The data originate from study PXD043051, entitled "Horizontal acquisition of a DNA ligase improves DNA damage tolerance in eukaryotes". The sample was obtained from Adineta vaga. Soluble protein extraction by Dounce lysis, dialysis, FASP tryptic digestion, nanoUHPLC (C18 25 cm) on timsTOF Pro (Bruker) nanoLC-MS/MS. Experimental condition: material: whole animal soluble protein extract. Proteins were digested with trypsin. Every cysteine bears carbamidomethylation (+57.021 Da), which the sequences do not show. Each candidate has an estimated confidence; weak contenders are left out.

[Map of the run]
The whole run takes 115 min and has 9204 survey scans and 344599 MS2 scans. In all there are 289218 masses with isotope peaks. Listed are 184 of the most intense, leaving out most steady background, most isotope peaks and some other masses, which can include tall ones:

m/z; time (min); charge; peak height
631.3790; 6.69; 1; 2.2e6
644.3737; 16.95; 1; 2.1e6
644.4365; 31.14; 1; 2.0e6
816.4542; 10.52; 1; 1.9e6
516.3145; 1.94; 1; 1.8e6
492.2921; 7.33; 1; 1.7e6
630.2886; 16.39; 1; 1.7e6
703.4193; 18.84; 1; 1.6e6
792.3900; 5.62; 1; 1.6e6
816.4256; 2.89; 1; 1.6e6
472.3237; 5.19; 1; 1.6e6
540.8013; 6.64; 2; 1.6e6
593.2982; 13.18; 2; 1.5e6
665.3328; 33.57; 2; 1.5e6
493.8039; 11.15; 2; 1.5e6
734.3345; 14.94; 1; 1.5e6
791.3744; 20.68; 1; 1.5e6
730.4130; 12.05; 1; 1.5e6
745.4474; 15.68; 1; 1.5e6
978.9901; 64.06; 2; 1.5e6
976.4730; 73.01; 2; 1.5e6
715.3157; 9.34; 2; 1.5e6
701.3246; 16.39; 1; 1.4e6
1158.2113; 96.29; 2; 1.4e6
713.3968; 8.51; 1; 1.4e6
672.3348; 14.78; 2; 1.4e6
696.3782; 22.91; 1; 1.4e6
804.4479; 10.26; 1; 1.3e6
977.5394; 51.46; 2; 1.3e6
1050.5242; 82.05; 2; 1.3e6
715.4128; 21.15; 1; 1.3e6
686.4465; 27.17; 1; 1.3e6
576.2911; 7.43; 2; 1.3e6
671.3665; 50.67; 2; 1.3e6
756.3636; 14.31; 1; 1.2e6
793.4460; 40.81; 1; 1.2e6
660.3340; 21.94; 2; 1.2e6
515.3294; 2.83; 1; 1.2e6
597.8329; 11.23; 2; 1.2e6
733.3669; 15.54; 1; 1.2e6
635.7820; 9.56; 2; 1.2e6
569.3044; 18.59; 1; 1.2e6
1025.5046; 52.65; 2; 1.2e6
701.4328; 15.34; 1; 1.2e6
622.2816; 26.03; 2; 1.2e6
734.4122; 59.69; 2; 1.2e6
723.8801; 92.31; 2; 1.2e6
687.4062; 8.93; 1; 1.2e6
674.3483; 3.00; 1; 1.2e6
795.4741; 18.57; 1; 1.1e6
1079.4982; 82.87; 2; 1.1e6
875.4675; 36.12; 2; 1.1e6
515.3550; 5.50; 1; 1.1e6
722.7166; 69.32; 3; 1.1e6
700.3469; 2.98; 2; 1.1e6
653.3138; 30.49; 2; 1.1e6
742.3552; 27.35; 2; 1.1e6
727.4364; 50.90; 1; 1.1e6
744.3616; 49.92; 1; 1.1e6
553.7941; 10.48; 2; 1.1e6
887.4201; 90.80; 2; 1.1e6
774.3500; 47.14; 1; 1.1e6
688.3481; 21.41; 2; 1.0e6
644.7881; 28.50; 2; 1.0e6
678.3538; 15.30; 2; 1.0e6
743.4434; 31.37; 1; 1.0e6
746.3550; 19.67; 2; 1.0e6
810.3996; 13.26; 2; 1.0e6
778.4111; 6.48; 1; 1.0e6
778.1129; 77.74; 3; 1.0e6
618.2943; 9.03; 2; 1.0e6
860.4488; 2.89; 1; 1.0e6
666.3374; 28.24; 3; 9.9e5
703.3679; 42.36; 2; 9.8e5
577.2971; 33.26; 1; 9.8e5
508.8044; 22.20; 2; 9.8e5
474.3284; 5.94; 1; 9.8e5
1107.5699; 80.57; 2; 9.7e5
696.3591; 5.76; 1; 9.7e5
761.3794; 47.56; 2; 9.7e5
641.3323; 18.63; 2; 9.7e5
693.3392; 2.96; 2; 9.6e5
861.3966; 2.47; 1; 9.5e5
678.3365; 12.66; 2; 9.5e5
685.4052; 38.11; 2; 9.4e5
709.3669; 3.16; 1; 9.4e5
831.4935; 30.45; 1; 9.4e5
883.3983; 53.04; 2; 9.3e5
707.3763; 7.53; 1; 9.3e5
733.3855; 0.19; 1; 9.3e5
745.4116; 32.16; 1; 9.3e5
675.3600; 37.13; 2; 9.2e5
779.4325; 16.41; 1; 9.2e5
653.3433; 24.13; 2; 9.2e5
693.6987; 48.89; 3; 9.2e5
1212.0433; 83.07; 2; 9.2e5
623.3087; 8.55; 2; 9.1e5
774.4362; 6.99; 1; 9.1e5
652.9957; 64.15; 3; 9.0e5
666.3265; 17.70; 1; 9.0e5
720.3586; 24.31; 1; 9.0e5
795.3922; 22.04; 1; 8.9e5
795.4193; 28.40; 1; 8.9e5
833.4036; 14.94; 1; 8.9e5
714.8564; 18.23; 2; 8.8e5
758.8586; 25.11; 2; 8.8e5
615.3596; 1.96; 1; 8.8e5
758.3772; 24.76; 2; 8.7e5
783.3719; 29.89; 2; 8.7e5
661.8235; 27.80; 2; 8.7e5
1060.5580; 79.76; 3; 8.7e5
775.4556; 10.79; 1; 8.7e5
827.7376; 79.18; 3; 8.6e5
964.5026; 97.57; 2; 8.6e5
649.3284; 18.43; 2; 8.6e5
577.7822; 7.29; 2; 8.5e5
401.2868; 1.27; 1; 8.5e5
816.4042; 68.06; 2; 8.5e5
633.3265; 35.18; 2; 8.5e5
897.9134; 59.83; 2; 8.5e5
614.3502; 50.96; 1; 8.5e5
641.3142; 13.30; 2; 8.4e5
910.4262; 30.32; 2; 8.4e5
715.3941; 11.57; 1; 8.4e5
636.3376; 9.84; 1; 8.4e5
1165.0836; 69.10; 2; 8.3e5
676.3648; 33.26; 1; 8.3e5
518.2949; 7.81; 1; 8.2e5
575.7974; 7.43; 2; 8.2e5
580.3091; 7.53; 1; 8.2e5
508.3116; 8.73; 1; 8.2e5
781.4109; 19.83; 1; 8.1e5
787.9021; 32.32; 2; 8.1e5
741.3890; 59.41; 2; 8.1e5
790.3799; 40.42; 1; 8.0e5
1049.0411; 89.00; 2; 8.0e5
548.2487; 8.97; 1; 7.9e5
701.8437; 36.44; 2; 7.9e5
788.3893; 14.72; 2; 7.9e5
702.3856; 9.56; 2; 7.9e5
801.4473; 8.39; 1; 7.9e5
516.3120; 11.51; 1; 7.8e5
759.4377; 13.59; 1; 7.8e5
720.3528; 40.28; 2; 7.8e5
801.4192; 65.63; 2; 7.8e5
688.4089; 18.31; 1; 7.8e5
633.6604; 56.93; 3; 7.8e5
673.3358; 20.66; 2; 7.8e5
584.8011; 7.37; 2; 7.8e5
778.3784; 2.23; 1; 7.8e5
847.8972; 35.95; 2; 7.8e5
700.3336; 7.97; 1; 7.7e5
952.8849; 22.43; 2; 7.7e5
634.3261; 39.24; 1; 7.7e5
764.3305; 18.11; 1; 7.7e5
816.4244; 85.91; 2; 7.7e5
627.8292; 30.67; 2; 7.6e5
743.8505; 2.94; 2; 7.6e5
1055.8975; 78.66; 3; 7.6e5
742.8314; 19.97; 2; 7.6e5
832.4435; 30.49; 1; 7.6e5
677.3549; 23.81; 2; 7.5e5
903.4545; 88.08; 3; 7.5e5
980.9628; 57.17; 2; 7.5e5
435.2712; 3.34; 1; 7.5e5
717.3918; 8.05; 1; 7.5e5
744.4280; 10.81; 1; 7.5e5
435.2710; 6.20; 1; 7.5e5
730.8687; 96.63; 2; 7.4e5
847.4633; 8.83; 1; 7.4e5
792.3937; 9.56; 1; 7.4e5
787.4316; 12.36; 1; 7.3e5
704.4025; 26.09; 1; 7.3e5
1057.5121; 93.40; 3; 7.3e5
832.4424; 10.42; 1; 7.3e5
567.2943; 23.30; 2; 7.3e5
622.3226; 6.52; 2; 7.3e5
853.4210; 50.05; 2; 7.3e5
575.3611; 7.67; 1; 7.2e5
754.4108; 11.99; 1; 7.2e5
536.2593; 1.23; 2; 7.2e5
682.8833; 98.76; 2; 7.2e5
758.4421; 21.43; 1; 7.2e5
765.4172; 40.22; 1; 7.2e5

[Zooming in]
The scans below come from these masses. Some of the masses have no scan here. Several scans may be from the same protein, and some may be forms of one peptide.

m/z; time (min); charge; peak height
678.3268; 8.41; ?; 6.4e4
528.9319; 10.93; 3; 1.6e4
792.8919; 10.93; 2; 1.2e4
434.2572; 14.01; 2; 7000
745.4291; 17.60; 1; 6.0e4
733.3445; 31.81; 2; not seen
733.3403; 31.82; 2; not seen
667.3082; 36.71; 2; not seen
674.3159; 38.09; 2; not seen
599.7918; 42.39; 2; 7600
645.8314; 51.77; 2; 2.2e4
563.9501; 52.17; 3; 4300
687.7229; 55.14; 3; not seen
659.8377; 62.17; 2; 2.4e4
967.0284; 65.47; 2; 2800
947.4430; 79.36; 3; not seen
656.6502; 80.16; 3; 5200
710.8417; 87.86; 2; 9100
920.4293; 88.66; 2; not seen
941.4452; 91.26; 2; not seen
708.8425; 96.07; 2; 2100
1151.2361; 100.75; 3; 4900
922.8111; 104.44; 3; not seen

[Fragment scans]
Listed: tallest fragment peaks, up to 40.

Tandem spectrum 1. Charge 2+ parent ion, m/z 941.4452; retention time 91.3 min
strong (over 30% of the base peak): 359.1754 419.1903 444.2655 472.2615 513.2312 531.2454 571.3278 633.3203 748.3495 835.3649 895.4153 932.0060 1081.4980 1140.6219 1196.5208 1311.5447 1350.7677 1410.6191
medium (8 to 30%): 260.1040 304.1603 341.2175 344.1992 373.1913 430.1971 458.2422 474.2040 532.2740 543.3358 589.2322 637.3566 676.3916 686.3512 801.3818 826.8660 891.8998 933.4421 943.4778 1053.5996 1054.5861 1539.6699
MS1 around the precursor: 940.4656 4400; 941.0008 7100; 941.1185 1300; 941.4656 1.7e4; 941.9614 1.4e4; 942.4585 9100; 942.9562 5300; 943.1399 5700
What it could be:
* VLMGAVDDWFDTLDER - 0.99
From: VWFA domain-containing protein (EDS130_LOCUS17005, A0A814JU91, Adineta ricciae)
Peak annotations: 304.1603 [y2], 419.1903 [y3], 532.2740 [y4], 633.3203 [y5], 748.3495 [y6], 895.4153 [y7], 1081.4980 [y8], 1196.5208 [y9], 1311.5447 [y10], 1410.6191 [y11], 835.3649 [y14(2+)], 891.8998 [y15(2+)], 344.1992 [b3], 472.2615 [b5], 571.3278 [b6], 686.3512 [b7], 801.3818 [b8], 444.2655 [a5], 543.3358 [a6], 359.1754 [internal MGAV], 373.1913 [internal LMGA]

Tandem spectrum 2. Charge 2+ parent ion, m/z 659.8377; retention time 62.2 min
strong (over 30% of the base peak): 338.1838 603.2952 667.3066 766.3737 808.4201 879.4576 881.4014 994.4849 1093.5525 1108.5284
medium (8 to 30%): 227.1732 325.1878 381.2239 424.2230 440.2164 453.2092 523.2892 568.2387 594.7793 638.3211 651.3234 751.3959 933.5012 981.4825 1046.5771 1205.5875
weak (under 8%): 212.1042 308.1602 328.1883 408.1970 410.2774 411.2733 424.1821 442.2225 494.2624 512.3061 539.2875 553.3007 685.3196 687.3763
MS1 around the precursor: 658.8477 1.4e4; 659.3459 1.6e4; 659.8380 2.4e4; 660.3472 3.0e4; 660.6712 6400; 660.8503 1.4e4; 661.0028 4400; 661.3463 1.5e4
What it could be:
* IPNLDVVDDYR - 0.99
From: a variant or close relative of VWFA domain-containing protein (EDS130_LOCUS17005, A0A814JU91, Adineta ricciae)
Peak annotations: 338.1838 [y2], 453.2092 [y3], 568.2387 [y4], 667.3066 [y5], 766.3737 [y6], 881.4014 [y7], 994.4849 [y8], 1108.5284 [y9], 1205.5875 [y10], 603.2952 [y10(2+)], 325.1878 [b3], 553.3007 [b5], 981.4825 [b9], 594.7793 [y10-NH3(2+)], 308.1602 [b3-NH3], 651.3234 [prec-NH3(2+)], 212.1042 [internal PN], 328.1883 [internal LDV], 440.2164 [internal PNLD], 539.2875 [internal PNLDV]
Apparently also in the isolation window: LLVDAGLDVNYK (2+, m/z 660.36): 424.2230 [y3], 512.3061 [b5], 523.2892 [y4], 751.3959 [y6], 808.4201 [y7], 879.4576 [y8], 1093.5525 [y10]

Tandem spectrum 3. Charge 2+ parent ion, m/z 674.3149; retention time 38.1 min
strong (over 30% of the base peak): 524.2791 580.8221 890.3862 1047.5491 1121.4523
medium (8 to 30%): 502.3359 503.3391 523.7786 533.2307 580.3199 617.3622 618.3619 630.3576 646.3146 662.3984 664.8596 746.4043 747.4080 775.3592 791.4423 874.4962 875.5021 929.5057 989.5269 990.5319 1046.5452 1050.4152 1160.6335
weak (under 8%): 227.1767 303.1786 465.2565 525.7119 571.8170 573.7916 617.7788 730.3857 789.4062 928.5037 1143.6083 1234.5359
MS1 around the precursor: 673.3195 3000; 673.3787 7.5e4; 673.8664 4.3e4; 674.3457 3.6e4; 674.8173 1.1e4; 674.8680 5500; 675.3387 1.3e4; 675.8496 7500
What it could be: no reliable match

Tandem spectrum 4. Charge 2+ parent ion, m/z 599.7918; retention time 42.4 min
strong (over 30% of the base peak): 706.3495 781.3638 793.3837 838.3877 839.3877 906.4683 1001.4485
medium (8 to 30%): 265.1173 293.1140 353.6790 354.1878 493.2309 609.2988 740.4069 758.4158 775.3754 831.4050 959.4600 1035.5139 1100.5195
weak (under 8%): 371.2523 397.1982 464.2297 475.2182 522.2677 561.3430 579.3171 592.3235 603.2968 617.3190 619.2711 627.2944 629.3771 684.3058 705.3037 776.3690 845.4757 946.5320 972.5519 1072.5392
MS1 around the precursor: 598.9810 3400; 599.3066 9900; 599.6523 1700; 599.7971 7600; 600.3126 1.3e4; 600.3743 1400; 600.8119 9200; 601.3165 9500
What it could be:
* YEISPSFAER - 0.99
From: a variant or close relative of VWFA domain-containing protein (EDS130_LOCUS17005, A0A814JU91, Adineta ricciae)
Peak annotations: 522.2677 [y4], 609.2988 [y5], 706.3495 [y6], 353.6790 [y6(2+)], 793.3837 [y7], 397.1982 [y7(2+)], 906.4683 [y8], 1035.5139 [y9], 293.1140 [b2], 493.2309 [b4], 775.3754 [y7-H2O], 776.3690 [y7-NH3], 475.2182 [b4-H2O], 265.1173 [a2]

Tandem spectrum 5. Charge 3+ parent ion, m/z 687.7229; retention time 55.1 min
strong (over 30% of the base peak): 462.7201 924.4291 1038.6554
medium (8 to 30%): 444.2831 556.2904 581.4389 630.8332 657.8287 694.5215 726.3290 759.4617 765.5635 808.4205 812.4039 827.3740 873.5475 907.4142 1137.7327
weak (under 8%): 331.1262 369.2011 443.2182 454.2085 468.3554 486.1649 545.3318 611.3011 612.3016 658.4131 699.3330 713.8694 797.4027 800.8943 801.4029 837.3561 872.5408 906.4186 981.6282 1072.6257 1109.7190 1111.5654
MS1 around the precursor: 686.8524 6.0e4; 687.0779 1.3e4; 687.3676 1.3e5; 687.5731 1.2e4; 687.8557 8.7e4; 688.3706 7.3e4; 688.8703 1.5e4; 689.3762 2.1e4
What it could be:
* KLLILLATDGVPTDNQGHR - 0.99
From: VWFA domain-containing protein (EDS130_LOCUS17005, A0A814JU91, Adineta ricciae)
Peak annotations: 369.2011 [y3], 611.3011 [y5], 726.3290 [y6], 827.3740 [y7], 924.4291 [y8], 462.7201 [y8(2+)], 797.4027 [y15(2+)], 468.3554 [b4], 581.4389 [b5], 694.5215 [b6], 765.5635 [b7], 981.6282 [b9], 1038.6554 [b10], 1137.7327 [b11], 906.4186 [y8-H2O], 454.2085 [y8-NH3(2+)], 331.1262 [internal TDN]
Apparently also in the isolation window: NGMEALTITPISK (2+, m/z 687.87): 444.2831 [y4], 545.3318 [y5], 658.4131 [y6], 759.4617 [y7], 872.5408 [y8], 1072.6257 [y10]

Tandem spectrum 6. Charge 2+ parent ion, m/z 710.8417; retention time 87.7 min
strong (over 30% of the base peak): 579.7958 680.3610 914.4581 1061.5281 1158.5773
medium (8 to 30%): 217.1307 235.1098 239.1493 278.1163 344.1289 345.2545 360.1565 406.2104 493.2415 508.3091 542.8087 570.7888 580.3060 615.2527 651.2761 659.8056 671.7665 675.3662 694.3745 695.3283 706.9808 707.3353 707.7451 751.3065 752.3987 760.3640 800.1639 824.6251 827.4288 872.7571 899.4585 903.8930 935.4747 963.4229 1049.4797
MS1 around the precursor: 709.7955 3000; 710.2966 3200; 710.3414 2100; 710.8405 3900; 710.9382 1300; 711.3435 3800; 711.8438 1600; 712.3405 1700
What it could be:
* DFPFSFGDYVVK - 0.99
From: VWFA domain-containing protein (EDS130_LOCUS17005, A0A814JU91, Adineta ricciae)
Peak annotations: 345.2545 [y3], 508.3091 [y4], 680.3610 [y6], 827.4288 [y7], 914.4581 [y8], 1061.5281 [y9], 1158.5773 [y10], 579.7958 [y10(2+)], 360.1565 [b3], 570.7888 [y10-H2O(2+)], 235.1098 [a2], 651.2761 [internal PFSFGD]

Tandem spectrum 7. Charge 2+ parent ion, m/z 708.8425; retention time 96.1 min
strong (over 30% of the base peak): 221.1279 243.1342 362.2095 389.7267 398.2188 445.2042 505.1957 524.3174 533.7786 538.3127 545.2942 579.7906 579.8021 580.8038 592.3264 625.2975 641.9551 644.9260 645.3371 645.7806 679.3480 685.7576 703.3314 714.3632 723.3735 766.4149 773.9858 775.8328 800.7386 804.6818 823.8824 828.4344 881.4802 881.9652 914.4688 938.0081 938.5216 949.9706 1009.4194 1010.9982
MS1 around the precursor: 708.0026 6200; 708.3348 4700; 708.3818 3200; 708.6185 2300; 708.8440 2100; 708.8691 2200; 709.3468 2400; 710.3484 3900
What it could be:
* [Gln->pyro-Glu]-QFPFSFGDYVVK - 0.45
From: VWFA domain-containing protein (EDS130_LOCUS17005, A0A814JU91, Adineta ricciae), if the peptide is right
Peak annotations: 914.4688 [y8], 579.7906 [y10(2+)]

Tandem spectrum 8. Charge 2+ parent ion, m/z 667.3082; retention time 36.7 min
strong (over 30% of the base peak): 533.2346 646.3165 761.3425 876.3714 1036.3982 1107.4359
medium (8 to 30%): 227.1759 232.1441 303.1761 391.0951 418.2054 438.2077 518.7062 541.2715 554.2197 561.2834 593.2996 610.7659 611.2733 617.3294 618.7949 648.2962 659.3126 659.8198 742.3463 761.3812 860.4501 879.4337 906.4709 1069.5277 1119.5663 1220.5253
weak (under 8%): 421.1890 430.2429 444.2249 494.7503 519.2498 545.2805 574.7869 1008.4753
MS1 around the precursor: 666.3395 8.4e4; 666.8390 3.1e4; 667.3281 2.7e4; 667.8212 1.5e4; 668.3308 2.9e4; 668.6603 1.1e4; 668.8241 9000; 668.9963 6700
What it could be:
* ILACDDLDDGAR - 0.99
From: Succinate--CoA ligase [ADP-forming] subunit beta, mitochondrial (EDS130_LOCUS22180, A0A814VL85, Adineta ricciae)
Peak annotations: 303.1761 [y3], 418.2054 [y4], 533.2346 [y5], 646.3165 [y6], 761.3425 [y7], 876.3714 [y8], 1036.3982 [y9], 518.7062 [y9(2+)], 1107.4359 [y10], 554.2197 [y10(2+)], 1220.5253 [y11], 610.7659 [y11(2+)], 227.1759 [b2], 391.0951 [internal CDD], 611.2733 [y11(2+) isotope]

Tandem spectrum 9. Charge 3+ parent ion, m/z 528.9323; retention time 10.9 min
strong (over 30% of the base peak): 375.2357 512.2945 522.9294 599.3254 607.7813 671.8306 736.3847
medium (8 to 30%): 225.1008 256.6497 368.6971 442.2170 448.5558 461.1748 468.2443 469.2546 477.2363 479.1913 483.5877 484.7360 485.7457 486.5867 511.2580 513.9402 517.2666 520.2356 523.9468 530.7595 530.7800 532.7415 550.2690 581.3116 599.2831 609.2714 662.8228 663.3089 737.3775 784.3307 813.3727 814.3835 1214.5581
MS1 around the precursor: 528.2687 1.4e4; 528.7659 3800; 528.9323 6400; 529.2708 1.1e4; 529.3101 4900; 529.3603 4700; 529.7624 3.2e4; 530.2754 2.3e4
What it could be:
* ELDKESFHSHVTR - 0.65
* ELKDESFHSHVTR - 0.10
These differ by one swap of neighbours.
Peak annotations (first sequence): 375.2357 [y3], 512.2945 [y4], 256.6497 [y4(2+)], 599.3254 [y5], 736.3847 [y6], 368.6971 [y6(2+)], 485.7457 [y8(2+)], 550.2690 [y9(2+)], 671.8306 [y11(2+)], 581.3116 [y5-H2O], 477.2363 [y8-NH3(2+)], 662.8228 [y11-H2O(2+)], 663.3089 [y11-NH3(2+)], 468.2443 [b4-H2O], 522.9294 [prec-H2O(3+)], 225.1008 [internal HS]

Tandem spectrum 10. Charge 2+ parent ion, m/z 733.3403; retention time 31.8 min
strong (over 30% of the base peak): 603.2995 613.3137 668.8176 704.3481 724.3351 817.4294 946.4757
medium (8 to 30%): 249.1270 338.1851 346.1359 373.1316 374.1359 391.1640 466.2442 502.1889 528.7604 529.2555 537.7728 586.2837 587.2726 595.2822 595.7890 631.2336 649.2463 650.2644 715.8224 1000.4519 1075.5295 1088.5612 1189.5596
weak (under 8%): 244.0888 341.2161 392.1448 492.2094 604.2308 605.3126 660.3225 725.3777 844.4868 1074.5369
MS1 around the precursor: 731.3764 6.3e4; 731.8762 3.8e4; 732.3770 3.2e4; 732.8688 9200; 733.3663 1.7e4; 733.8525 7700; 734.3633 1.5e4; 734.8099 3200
What it could be:
* EFDQELTHQYR - 0.75
Peak annotations: 338.1851 [y2], 466.2442 [y3], 603.2995 [y4], 704.3481 [y5], 817.4294 [y6], 946.4757 [y7], 1074.5369 [y8], 537.7728 [y8(2+)], 1189.5596 [y9], 595.2822 [y9(2+)], 668.8176 [y10(2+)], 392.1448 [b3], 649.2463 [b5], 528.7604 [y8-H2O(2+)], 529.2555 [y8-NH3(2+)], 374.1359 [b3-H2O], 502.1889 [b4-H2O], 631.2336 [b5-H2O], 492.2094 [b8-NH3(2+)], 249.1270 [a2], 724.3351 [prec-H2O(2+)], 391.1640 [internal FDQ], 595.7890 [y9(2+) isotope]

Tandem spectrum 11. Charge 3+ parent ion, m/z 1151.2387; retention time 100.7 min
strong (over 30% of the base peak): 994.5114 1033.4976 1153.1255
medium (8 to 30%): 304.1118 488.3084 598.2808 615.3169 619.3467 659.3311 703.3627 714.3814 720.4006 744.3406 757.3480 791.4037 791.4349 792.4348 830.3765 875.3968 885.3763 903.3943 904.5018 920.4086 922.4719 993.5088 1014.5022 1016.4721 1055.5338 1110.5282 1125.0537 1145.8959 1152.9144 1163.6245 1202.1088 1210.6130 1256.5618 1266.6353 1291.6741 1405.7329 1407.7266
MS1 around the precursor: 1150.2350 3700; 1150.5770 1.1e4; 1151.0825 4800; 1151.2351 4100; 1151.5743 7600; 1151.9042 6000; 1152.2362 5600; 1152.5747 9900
What it could be:
* AQESNLNYIGLDGEIGCLVNGAGLAMATMDIIK - 0.90
From: Succinate--CoA ligase [ADP-forming] subunit beta, mitochondrial (EDS130_LOCUS22180, A0A814VL85, Adineta ricciae)
Peak annotations: 488.3084 [y4], 619.3467 [y5], 720.4006 [y6], 791.4349 [y7], 922.4719 [y8], 993.5088 [y9], 1163.6245 [y11], 1291.6741 [y13], 1405.7329 [y14], 703.3627 [y14(2+)], 1125.0537 [y22(2+)], 1266.6353 [y25(2+)], 757.3480 [b7], 920.4086 [b8], 1033.4976 [b9], 903.3943 [b8-NH3], 1016.4721 [b9-NH3], 994.5114 [y9 isotope]

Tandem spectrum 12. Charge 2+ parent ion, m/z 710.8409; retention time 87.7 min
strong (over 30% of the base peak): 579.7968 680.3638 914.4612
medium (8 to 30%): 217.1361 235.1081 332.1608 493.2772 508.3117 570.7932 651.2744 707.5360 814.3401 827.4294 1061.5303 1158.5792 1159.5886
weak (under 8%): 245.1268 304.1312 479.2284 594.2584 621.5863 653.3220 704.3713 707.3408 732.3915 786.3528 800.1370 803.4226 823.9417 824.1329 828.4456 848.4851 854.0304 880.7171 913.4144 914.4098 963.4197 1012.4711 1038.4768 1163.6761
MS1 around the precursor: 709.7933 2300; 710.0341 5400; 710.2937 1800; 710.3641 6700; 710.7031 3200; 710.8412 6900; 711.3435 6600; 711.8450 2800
The same precursor as scan 6 and at about the same time. Recurring here: scan 6's y4, y6, y7, y8, y9, y10 and y10(2+).
What it could be:
* DFPFSFGDYVVK - 0.99
From: VWFA domain-containing protein (EDS130_LOCUS17005, A0A814JU91, Adineta ricciae)
Peak annotations: 508.3117 [y4], 680.3638 [y6], 827.4294 [y7], 914.4612 [y8], 1061.5303 [y9], 1158.5792 [y10], 579.7968 [y10(2+)], 653.3220 [y11(2+)], 594.2584 [b5], 570.7932 [y10-H2O(2+)], 235.1081 [a2], 332.1608 [a3], 245.1268 [internal FP], 479.2284 [internal FPFS], 651.2744 [internal PFSFGD], 1159.5886 [y10 isotope]

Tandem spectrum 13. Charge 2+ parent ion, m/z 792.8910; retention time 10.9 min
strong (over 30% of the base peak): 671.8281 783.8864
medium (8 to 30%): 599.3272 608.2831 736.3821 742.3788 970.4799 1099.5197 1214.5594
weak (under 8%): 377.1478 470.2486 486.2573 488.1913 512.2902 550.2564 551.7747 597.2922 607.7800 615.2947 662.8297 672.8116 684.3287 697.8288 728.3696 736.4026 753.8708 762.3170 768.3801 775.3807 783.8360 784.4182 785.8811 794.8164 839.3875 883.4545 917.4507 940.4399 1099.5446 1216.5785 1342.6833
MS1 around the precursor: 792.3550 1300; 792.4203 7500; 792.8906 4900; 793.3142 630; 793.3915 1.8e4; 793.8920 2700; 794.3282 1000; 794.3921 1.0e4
What it could be:
* ELDKESFHSHVTR - 0.55
* ELKDESFHSHVTR - 0.20
These differ by one swap of neighbours.
Peak annotations (first sequence): 512.2902 [y4], 599.3272 [y5], 736.3821 [y6], 883.4545 [y7], 970.4799 [y8], 1099.5197 [y9], 671.8281 [y11(2+)], 728.3696 [y12(2+)], 486.2573 [b4], 615.2947 [b5], 662.8297 [y11-H2O(2+)], 597.2922 [b5-H2O], 684.3287 [b6-H2O], 783.8864 [prec-H2O(2+)]

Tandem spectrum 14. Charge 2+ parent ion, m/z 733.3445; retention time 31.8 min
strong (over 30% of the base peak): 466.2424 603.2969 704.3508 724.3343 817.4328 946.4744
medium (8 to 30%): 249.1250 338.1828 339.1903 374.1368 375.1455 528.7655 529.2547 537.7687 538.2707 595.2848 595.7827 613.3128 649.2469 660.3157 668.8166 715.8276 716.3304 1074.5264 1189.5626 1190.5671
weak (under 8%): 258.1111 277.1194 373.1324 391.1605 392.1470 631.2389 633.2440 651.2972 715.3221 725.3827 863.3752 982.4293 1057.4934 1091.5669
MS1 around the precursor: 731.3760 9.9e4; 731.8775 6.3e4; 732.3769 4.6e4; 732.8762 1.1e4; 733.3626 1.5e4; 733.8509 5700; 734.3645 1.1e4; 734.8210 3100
What it could be:
* EFDQELTHQYR - 0.75
Peak annotations: 338.1828 [y2], 466.2424 [y3], 603.2969 [y4], 704.3508 [y5], 817.4328 [y6], 946.4744 [y7], 1074.5264 [y8], 537.7687 [y8(2+)], 1189.5626 [y9], 595.2848 [y9(2+)], 668.8166 [y10(2+)], 277.1194 [b2], 392.1470 [b3], 649.2469 [b5], 863.3752 [b7], 1057.4934 [y8-NH3], 528.7655 [y8-H2O(2+)], 529.2547 [y8-NH3(2+)], 660.3157 [y10-NH3(2+)], 374.1368 [b3-H2O], 631.2389 [b5-H2O], 982.4293 [b8-H2O], 249.1250 [a2], 724.3343 [prec-H2O(2+)], 258.1111 [internal QE], 391.1605 [internal FDQ], 538.2707 [y8(2+) isotope], 1190.5671 [y9 isotope]

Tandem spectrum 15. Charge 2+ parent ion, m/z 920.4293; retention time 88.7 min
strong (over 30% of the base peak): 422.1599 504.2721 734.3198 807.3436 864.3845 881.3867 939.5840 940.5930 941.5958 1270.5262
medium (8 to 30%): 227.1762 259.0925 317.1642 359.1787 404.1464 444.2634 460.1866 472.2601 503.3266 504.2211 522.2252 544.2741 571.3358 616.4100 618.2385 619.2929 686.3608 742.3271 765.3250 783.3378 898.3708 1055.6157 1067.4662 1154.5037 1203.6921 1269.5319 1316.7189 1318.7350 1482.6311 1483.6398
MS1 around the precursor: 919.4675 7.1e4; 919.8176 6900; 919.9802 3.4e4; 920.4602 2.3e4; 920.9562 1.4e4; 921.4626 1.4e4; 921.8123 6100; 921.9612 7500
What it could be:
* ILMGGVDSWFDDLDEK - 0.99
From: VWFA domain-containing protein (EDS130_LOCUS17005, A0A814JU91, Adineta ricciae)
Peak annotations: 504.2721 [y4], 619.2929 [y5], 734.3198 [y6], 881.3867 [y7], 1067.4662 [y8], 1154.5037 [y9], 1269.5319 [y10], 1482.6311 [y13], 807.3436 [y14(2+)], 227.1762 [b2], 472.2601 [b5], 571.3358 [b6], 686.3608 [b7], 444.2634 [a5], 359.1787 [internal LMGG], 1270.5262 [y10 isotope], 1483.6398 [y13 isotope]

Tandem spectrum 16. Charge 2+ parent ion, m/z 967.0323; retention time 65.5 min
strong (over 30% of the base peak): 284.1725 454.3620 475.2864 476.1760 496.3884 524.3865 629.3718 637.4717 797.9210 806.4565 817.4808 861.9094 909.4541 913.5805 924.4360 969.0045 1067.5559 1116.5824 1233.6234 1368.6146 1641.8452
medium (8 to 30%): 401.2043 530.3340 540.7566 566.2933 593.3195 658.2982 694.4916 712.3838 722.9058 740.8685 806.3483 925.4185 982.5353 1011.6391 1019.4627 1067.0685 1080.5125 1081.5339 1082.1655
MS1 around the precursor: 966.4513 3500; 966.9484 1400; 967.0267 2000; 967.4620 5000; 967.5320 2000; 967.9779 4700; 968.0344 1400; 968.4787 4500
What it could be:
* LLILLATDGVPTDNQGHR - 0.60
From: VWFA domain-containing protein (EDS130_LOCUS17005, A0A814JU91, Adineta ricciae), if the peptide is right
Peak annotations: 924.4360 [y8], 1080.5125 [y10], 740.8685 [y14(2+)], 637.4717 [b6]

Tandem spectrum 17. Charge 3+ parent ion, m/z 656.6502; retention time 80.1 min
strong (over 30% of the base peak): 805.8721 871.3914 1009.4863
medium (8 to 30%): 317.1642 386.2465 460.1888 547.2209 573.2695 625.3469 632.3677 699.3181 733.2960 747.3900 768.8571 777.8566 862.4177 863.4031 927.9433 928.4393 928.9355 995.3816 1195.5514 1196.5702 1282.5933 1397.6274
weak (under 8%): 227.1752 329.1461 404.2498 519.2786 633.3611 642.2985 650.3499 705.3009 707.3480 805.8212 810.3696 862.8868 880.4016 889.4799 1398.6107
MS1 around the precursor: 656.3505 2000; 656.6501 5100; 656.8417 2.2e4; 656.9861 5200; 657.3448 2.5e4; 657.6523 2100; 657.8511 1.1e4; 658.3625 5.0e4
Relative to scan 15, the neutral mass is about 128.08 Da heavier. Recurring here: that scan's b2. Shifted by that mass: that scan's y4 to 632.3677 (y5 here), y5 to 747.3900 (y6 here), y6 to 862.4177 (y7 here), y7 to 1009.4863 (y8 here), y8 to 1195.5514 (y9 here).
What it could be:
* ILMGGVDSWFDDLDEKK - 0.99
From: VWFA domain-containing protein (EDS130_LOCUS17005, A0A814JU91, Adineta ricciae)
Peak annotations: 404.2498 [y3], 519.2786 [y4], 632.3677 [y5], 747.3900 [y6], 862.4177 [y7], 1009.4863 [y8], 1195.5514 [y9], 1282.5933 [y10], 1397.6274 [y11], 699.3181 [y11(2+)], 805.8721 [y14(2+)], 871.3914 [y15(2+)], 927.9433 [y16(2+)], 227.1752 [b2], 386.2465 [y3-H2O], 768.8571 [y13-NH3(2+)], 862.8868 [y15-NH3(2+)], 329.1461 [internal GGVD], 928.4393 [y16(2+) isotope], 928.9355 [y16(2+) 2nd isotope]

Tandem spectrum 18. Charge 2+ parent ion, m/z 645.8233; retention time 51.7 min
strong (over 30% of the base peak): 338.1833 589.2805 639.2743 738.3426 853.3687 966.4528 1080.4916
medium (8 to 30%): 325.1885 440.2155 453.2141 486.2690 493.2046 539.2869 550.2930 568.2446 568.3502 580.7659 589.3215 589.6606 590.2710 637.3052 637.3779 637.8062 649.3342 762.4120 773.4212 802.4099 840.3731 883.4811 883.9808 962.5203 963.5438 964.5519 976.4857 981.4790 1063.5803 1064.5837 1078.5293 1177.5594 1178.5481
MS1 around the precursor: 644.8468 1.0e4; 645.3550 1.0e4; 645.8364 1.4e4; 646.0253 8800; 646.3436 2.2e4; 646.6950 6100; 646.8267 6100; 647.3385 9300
What it could be:
* IPNLDVADDYR - 0.99
From: VWFA domain-containing protein (EDS130_LOCUS17005, A0A814JU91, Adineta ricciae)
Peak annotations: 338.1833 [y2], 453.2141 [y3], 568.2446 [y4], 639.2743 [y5], 738.3426 [y6], 853.3687 [y7], 966.4528 [y8], 1080.4916 [y9], 1177.5594 [y10], 589.2805 [y10(2+)], 325.1885 [b3], 580.7659 [y10-NH3(2+)], 637.3052 [prec-NH3(2+)], 440.2155 [internal PNLD], 539.2869 [internal PNLDV], 637.8062 [prec-NH3(2+) isotope]

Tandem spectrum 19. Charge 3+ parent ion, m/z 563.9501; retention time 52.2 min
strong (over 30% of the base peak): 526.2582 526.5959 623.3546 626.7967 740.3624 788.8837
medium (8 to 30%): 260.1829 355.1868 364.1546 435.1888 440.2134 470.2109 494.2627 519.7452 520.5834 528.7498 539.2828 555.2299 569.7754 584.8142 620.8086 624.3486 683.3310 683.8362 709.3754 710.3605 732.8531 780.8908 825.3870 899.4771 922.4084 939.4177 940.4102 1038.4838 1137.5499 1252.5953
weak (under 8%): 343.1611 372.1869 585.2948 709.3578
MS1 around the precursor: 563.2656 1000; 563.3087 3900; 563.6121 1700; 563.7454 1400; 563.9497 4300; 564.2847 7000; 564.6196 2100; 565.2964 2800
Against scan 2, this peptide measures about 371.17 Da heavier. Shifted by that mass: scan 2's y2 to 709.3578 (y5 here), y4 to 939.4177 (y7 here), y5 to 1038.4838 (y8 here), y6 to 1137.5499 (y9 here), y7 to 1252.5953 (y10 here).
What it could be:
* IPNLDVVDDYRNEK - 0.99
From: a variant or close relative of VWFA domain-containing protein (EDS130_LOCUS17005, A0A814JU91, Adineta ricciae)
Peak annotations: 709.3578 [y5], 355.1868 [y5(2+)], 939.4177 [y7], 470.2109 [y7(2+)], 1038.4838 [y8], 519.7452 [y8(2+)], 1137.5499 [y9], 1252.5953 [y10], 626.7967 [y10(2+)], 683.3310 [y11(2+)], 740.3624 [y12(2+)], 788.8837 [y13(2+)], 526.2582 [y13(3+)], 372.1869 [y3-H2O], 922.4084 [y7-NH3], 343.1611 [internal NLD], 440.2134 [internal PNLD], 539.2828 [internal PNLDV], 526.5959 [y13(3+) isotope]

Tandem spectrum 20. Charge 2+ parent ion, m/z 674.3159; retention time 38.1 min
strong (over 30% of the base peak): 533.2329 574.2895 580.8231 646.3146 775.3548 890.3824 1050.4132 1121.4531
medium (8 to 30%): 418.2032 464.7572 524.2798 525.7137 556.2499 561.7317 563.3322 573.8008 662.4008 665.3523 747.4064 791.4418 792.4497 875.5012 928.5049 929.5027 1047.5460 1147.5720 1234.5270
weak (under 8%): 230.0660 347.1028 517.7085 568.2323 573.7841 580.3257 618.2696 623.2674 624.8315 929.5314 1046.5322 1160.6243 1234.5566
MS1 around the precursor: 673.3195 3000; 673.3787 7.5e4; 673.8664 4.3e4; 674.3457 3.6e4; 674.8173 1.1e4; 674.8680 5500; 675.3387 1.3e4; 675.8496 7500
What it could be: none found

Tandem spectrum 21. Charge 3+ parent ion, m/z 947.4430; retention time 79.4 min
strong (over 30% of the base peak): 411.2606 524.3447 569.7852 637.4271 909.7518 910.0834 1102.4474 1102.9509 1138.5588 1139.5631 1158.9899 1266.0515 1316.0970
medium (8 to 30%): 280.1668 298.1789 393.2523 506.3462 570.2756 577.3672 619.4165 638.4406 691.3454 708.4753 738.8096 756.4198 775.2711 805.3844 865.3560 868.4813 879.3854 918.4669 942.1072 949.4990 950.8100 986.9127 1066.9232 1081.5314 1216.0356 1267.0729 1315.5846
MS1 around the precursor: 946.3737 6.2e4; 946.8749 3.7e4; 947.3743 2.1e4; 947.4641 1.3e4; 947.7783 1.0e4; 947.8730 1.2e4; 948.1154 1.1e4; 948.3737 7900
What it could be:
* IPVTIIACTDDDDCIGYLNDWDKK - 0.99
From: VWFA domain-containing protein (EDS130_LOCUS17005, A0A814JU91, Adineta ricciae)
Peak annotations: 691.3454 [y5], 805.3844 [y6], 918.4669 [y7], 1081.5314 [y8], 1138.5588 [y9], 569.7852 [y9(2+)], 986.9127 [y16(2+)], 1066.9232 [y17(2+)], 1102.4474 [y18(2+)], 1158.9899 [y19(2+)], 1266.0515 [y21(2+)], 1315.5846 [y22(2+)], 909.7518 [y23(3+)], 411.2606 [b4], 524.3447 [b5], 637.4271 [b6], 393.2523 [b4-H2O], 619.4165 [b6-H2O], 910.0834 [y23(3+) isotope], 1102.9509 [y18(2+) isotope], 1139.5631 [y9 isotope]

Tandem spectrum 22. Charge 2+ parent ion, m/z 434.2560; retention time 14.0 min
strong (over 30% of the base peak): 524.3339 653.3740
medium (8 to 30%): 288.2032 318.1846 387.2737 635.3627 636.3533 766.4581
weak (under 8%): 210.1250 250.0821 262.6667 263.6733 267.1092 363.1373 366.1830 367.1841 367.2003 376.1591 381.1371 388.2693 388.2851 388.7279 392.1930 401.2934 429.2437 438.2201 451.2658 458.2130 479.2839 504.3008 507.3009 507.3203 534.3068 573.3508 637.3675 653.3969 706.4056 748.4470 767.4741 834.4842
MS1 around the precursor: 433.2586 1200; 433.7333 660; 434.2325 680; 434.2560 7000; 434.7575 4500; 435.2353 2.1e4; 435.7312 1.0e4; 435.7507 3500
What it could be:
* TLEHVLR - 0.98
From: VWFA domain-containing protein (EDS130_LOCUS17005, A0A814JU91, Adineta ricciae)
Peak annotations: 288.2032 [y2], 387.2737 [y3], 524.3339 [y4], 262.6667 [y4(2+)], 653.3740 [y5], 766.4581 [y6], 507.3009 [y4-NH3], 635.3627 [y5-H2O], 636.3533 [y5-NH3], 318.1846 [y5-H2O(2+)], 748.4470 [y6-H2O], 267.1092 [internal EH]

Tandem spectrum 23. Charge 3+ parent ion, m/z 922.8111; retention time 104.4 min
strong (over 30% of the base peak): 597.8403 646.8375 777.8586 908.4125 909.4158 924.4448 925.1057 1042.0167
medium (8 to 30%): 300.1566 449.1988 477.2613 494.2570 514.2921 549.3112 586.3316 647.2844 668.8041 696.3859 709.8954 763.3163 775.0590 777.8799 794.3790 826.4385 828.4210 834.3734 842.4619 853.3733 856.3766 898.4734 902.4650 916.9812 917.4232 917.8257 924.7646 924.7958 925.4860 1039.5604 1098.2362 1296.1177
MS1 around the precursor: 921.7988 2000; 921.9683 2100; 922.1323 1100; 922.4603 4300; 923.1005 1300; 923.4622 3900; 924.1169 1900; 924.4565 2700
What it could be:
* QTVSIVVDIASVFDPDGVDIFFLNR - 0.60
From: VWFA domain-containing protein (EDS130_LOCUS17005, A0A814JU91, Adineta ricciae), if the peptide is right
Peak annotations: 549.3112 [y4], 696.3859 [y5], 646.8375 [y11(2+)], 777.8799 [y13(2+)], 842.4619 [b8]

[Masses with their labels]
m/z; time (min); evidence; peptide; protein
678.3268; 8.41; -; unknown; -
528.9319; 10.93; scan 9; ELDKESFHSHVTR (uncertain); -
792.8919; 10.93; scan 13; ELDKESFHSHVTR (uncertain); -
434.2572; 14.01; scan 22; TLEHVLR; VWFA domain-containing protein (A0A814JU91)
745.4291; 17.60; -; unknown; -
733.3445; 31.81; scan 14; EFDQELTHQYR (uncertain); -
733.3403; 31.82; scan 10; EFDQELTHQYR (uncertain); -
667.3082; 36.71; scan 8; ILACDDLDDGAR; Succinate--CoA ligase [ADP-forming] subunit beta, mitochondrial (A0A814VL85)
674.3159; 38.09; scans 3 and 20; unknown; -
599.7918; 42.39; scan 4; YEISPSFAER; a variant or close relative of VWFA domain-containing protein (A0A814JU91)
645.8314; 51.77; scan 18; IPNLDVADDYR; VWFA domain-containing protein (A0A814JU91)
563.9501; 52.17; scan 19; IPNLDVVDDYRNEK; a variant or close relative of VWFA domain-containing protein (A0A814JU91)
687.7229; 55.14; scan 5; KLLILLATDGVPTDNQGHR; VWFA domain-containing protein (A0A814JU91)
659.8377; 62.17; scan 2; IPNLDVVDDYR; a variant or close relative of VWFA domain-containing protein (A0A814JU91)
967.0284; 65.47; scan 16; LLILLATDGVPTDNQGHR (uncertain); VWFA domain-containing protein (A0A814JU91), if the peptide is right
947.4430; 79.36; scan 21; IPVTIIACTDDDDCIGYLNDWDKK; VWFA domain-containing protein (A0A814JU91)
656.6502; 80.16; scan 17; ILMGGVDSWFDDLDEKK; VWFA domain-containing protein (A0A814JU91)
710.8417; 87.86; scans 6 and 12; DFPFSFGDYVVK; VWFA domain-containing protein (A0A814JU91)
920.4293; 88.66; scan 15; ILMGGVDSWFDDLDEK; VWFA domain-containing protein (A0A814JU91)
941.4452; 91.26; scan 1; VLMGAVDDWFDTLDER; VWFA domain-containing protein (A0A814JU91)
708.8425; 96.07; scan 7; [Gln->pyro-Glu]-QFPFSFGDYVVK (only a guess); VWFA domain-containing protein (A0A814JU91), if the peptide is right
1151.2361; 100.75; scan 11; AQESNLNYIGLDGEIGCLVNGAGLAMATMDIIK; Succinate--CoA ligase [ADP-forming] subunit beta, mitochondrial (A0A814VL85)
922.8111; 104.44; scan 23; QTVSIVVDIASVFDPDGVDIFFLNR (uncertain); VWFA domain-containing protein (A0A814JU91), if the peptide is right

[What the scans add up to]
- Scans 1, 2, 4, 5, 6, 12, 15, 17, 18, 19, 21 and 22: 11 peptides of VWFA domain-containing protein (EDS130_LOCUS17005, A0A814JU91, Adineta ricciae) or of its close relatives. Scans 7, 16 and 23 may belong here too.
- Scans 8 and 11: 2 peptides of Succinate--CoA ligase [ADP-forming] subunit beta, mitochondrial (EDS130_LOCUS22180, A0A814VL85, Adineta ricciae). These scans cover residues 280-312 and 403-414 of its 439 residues.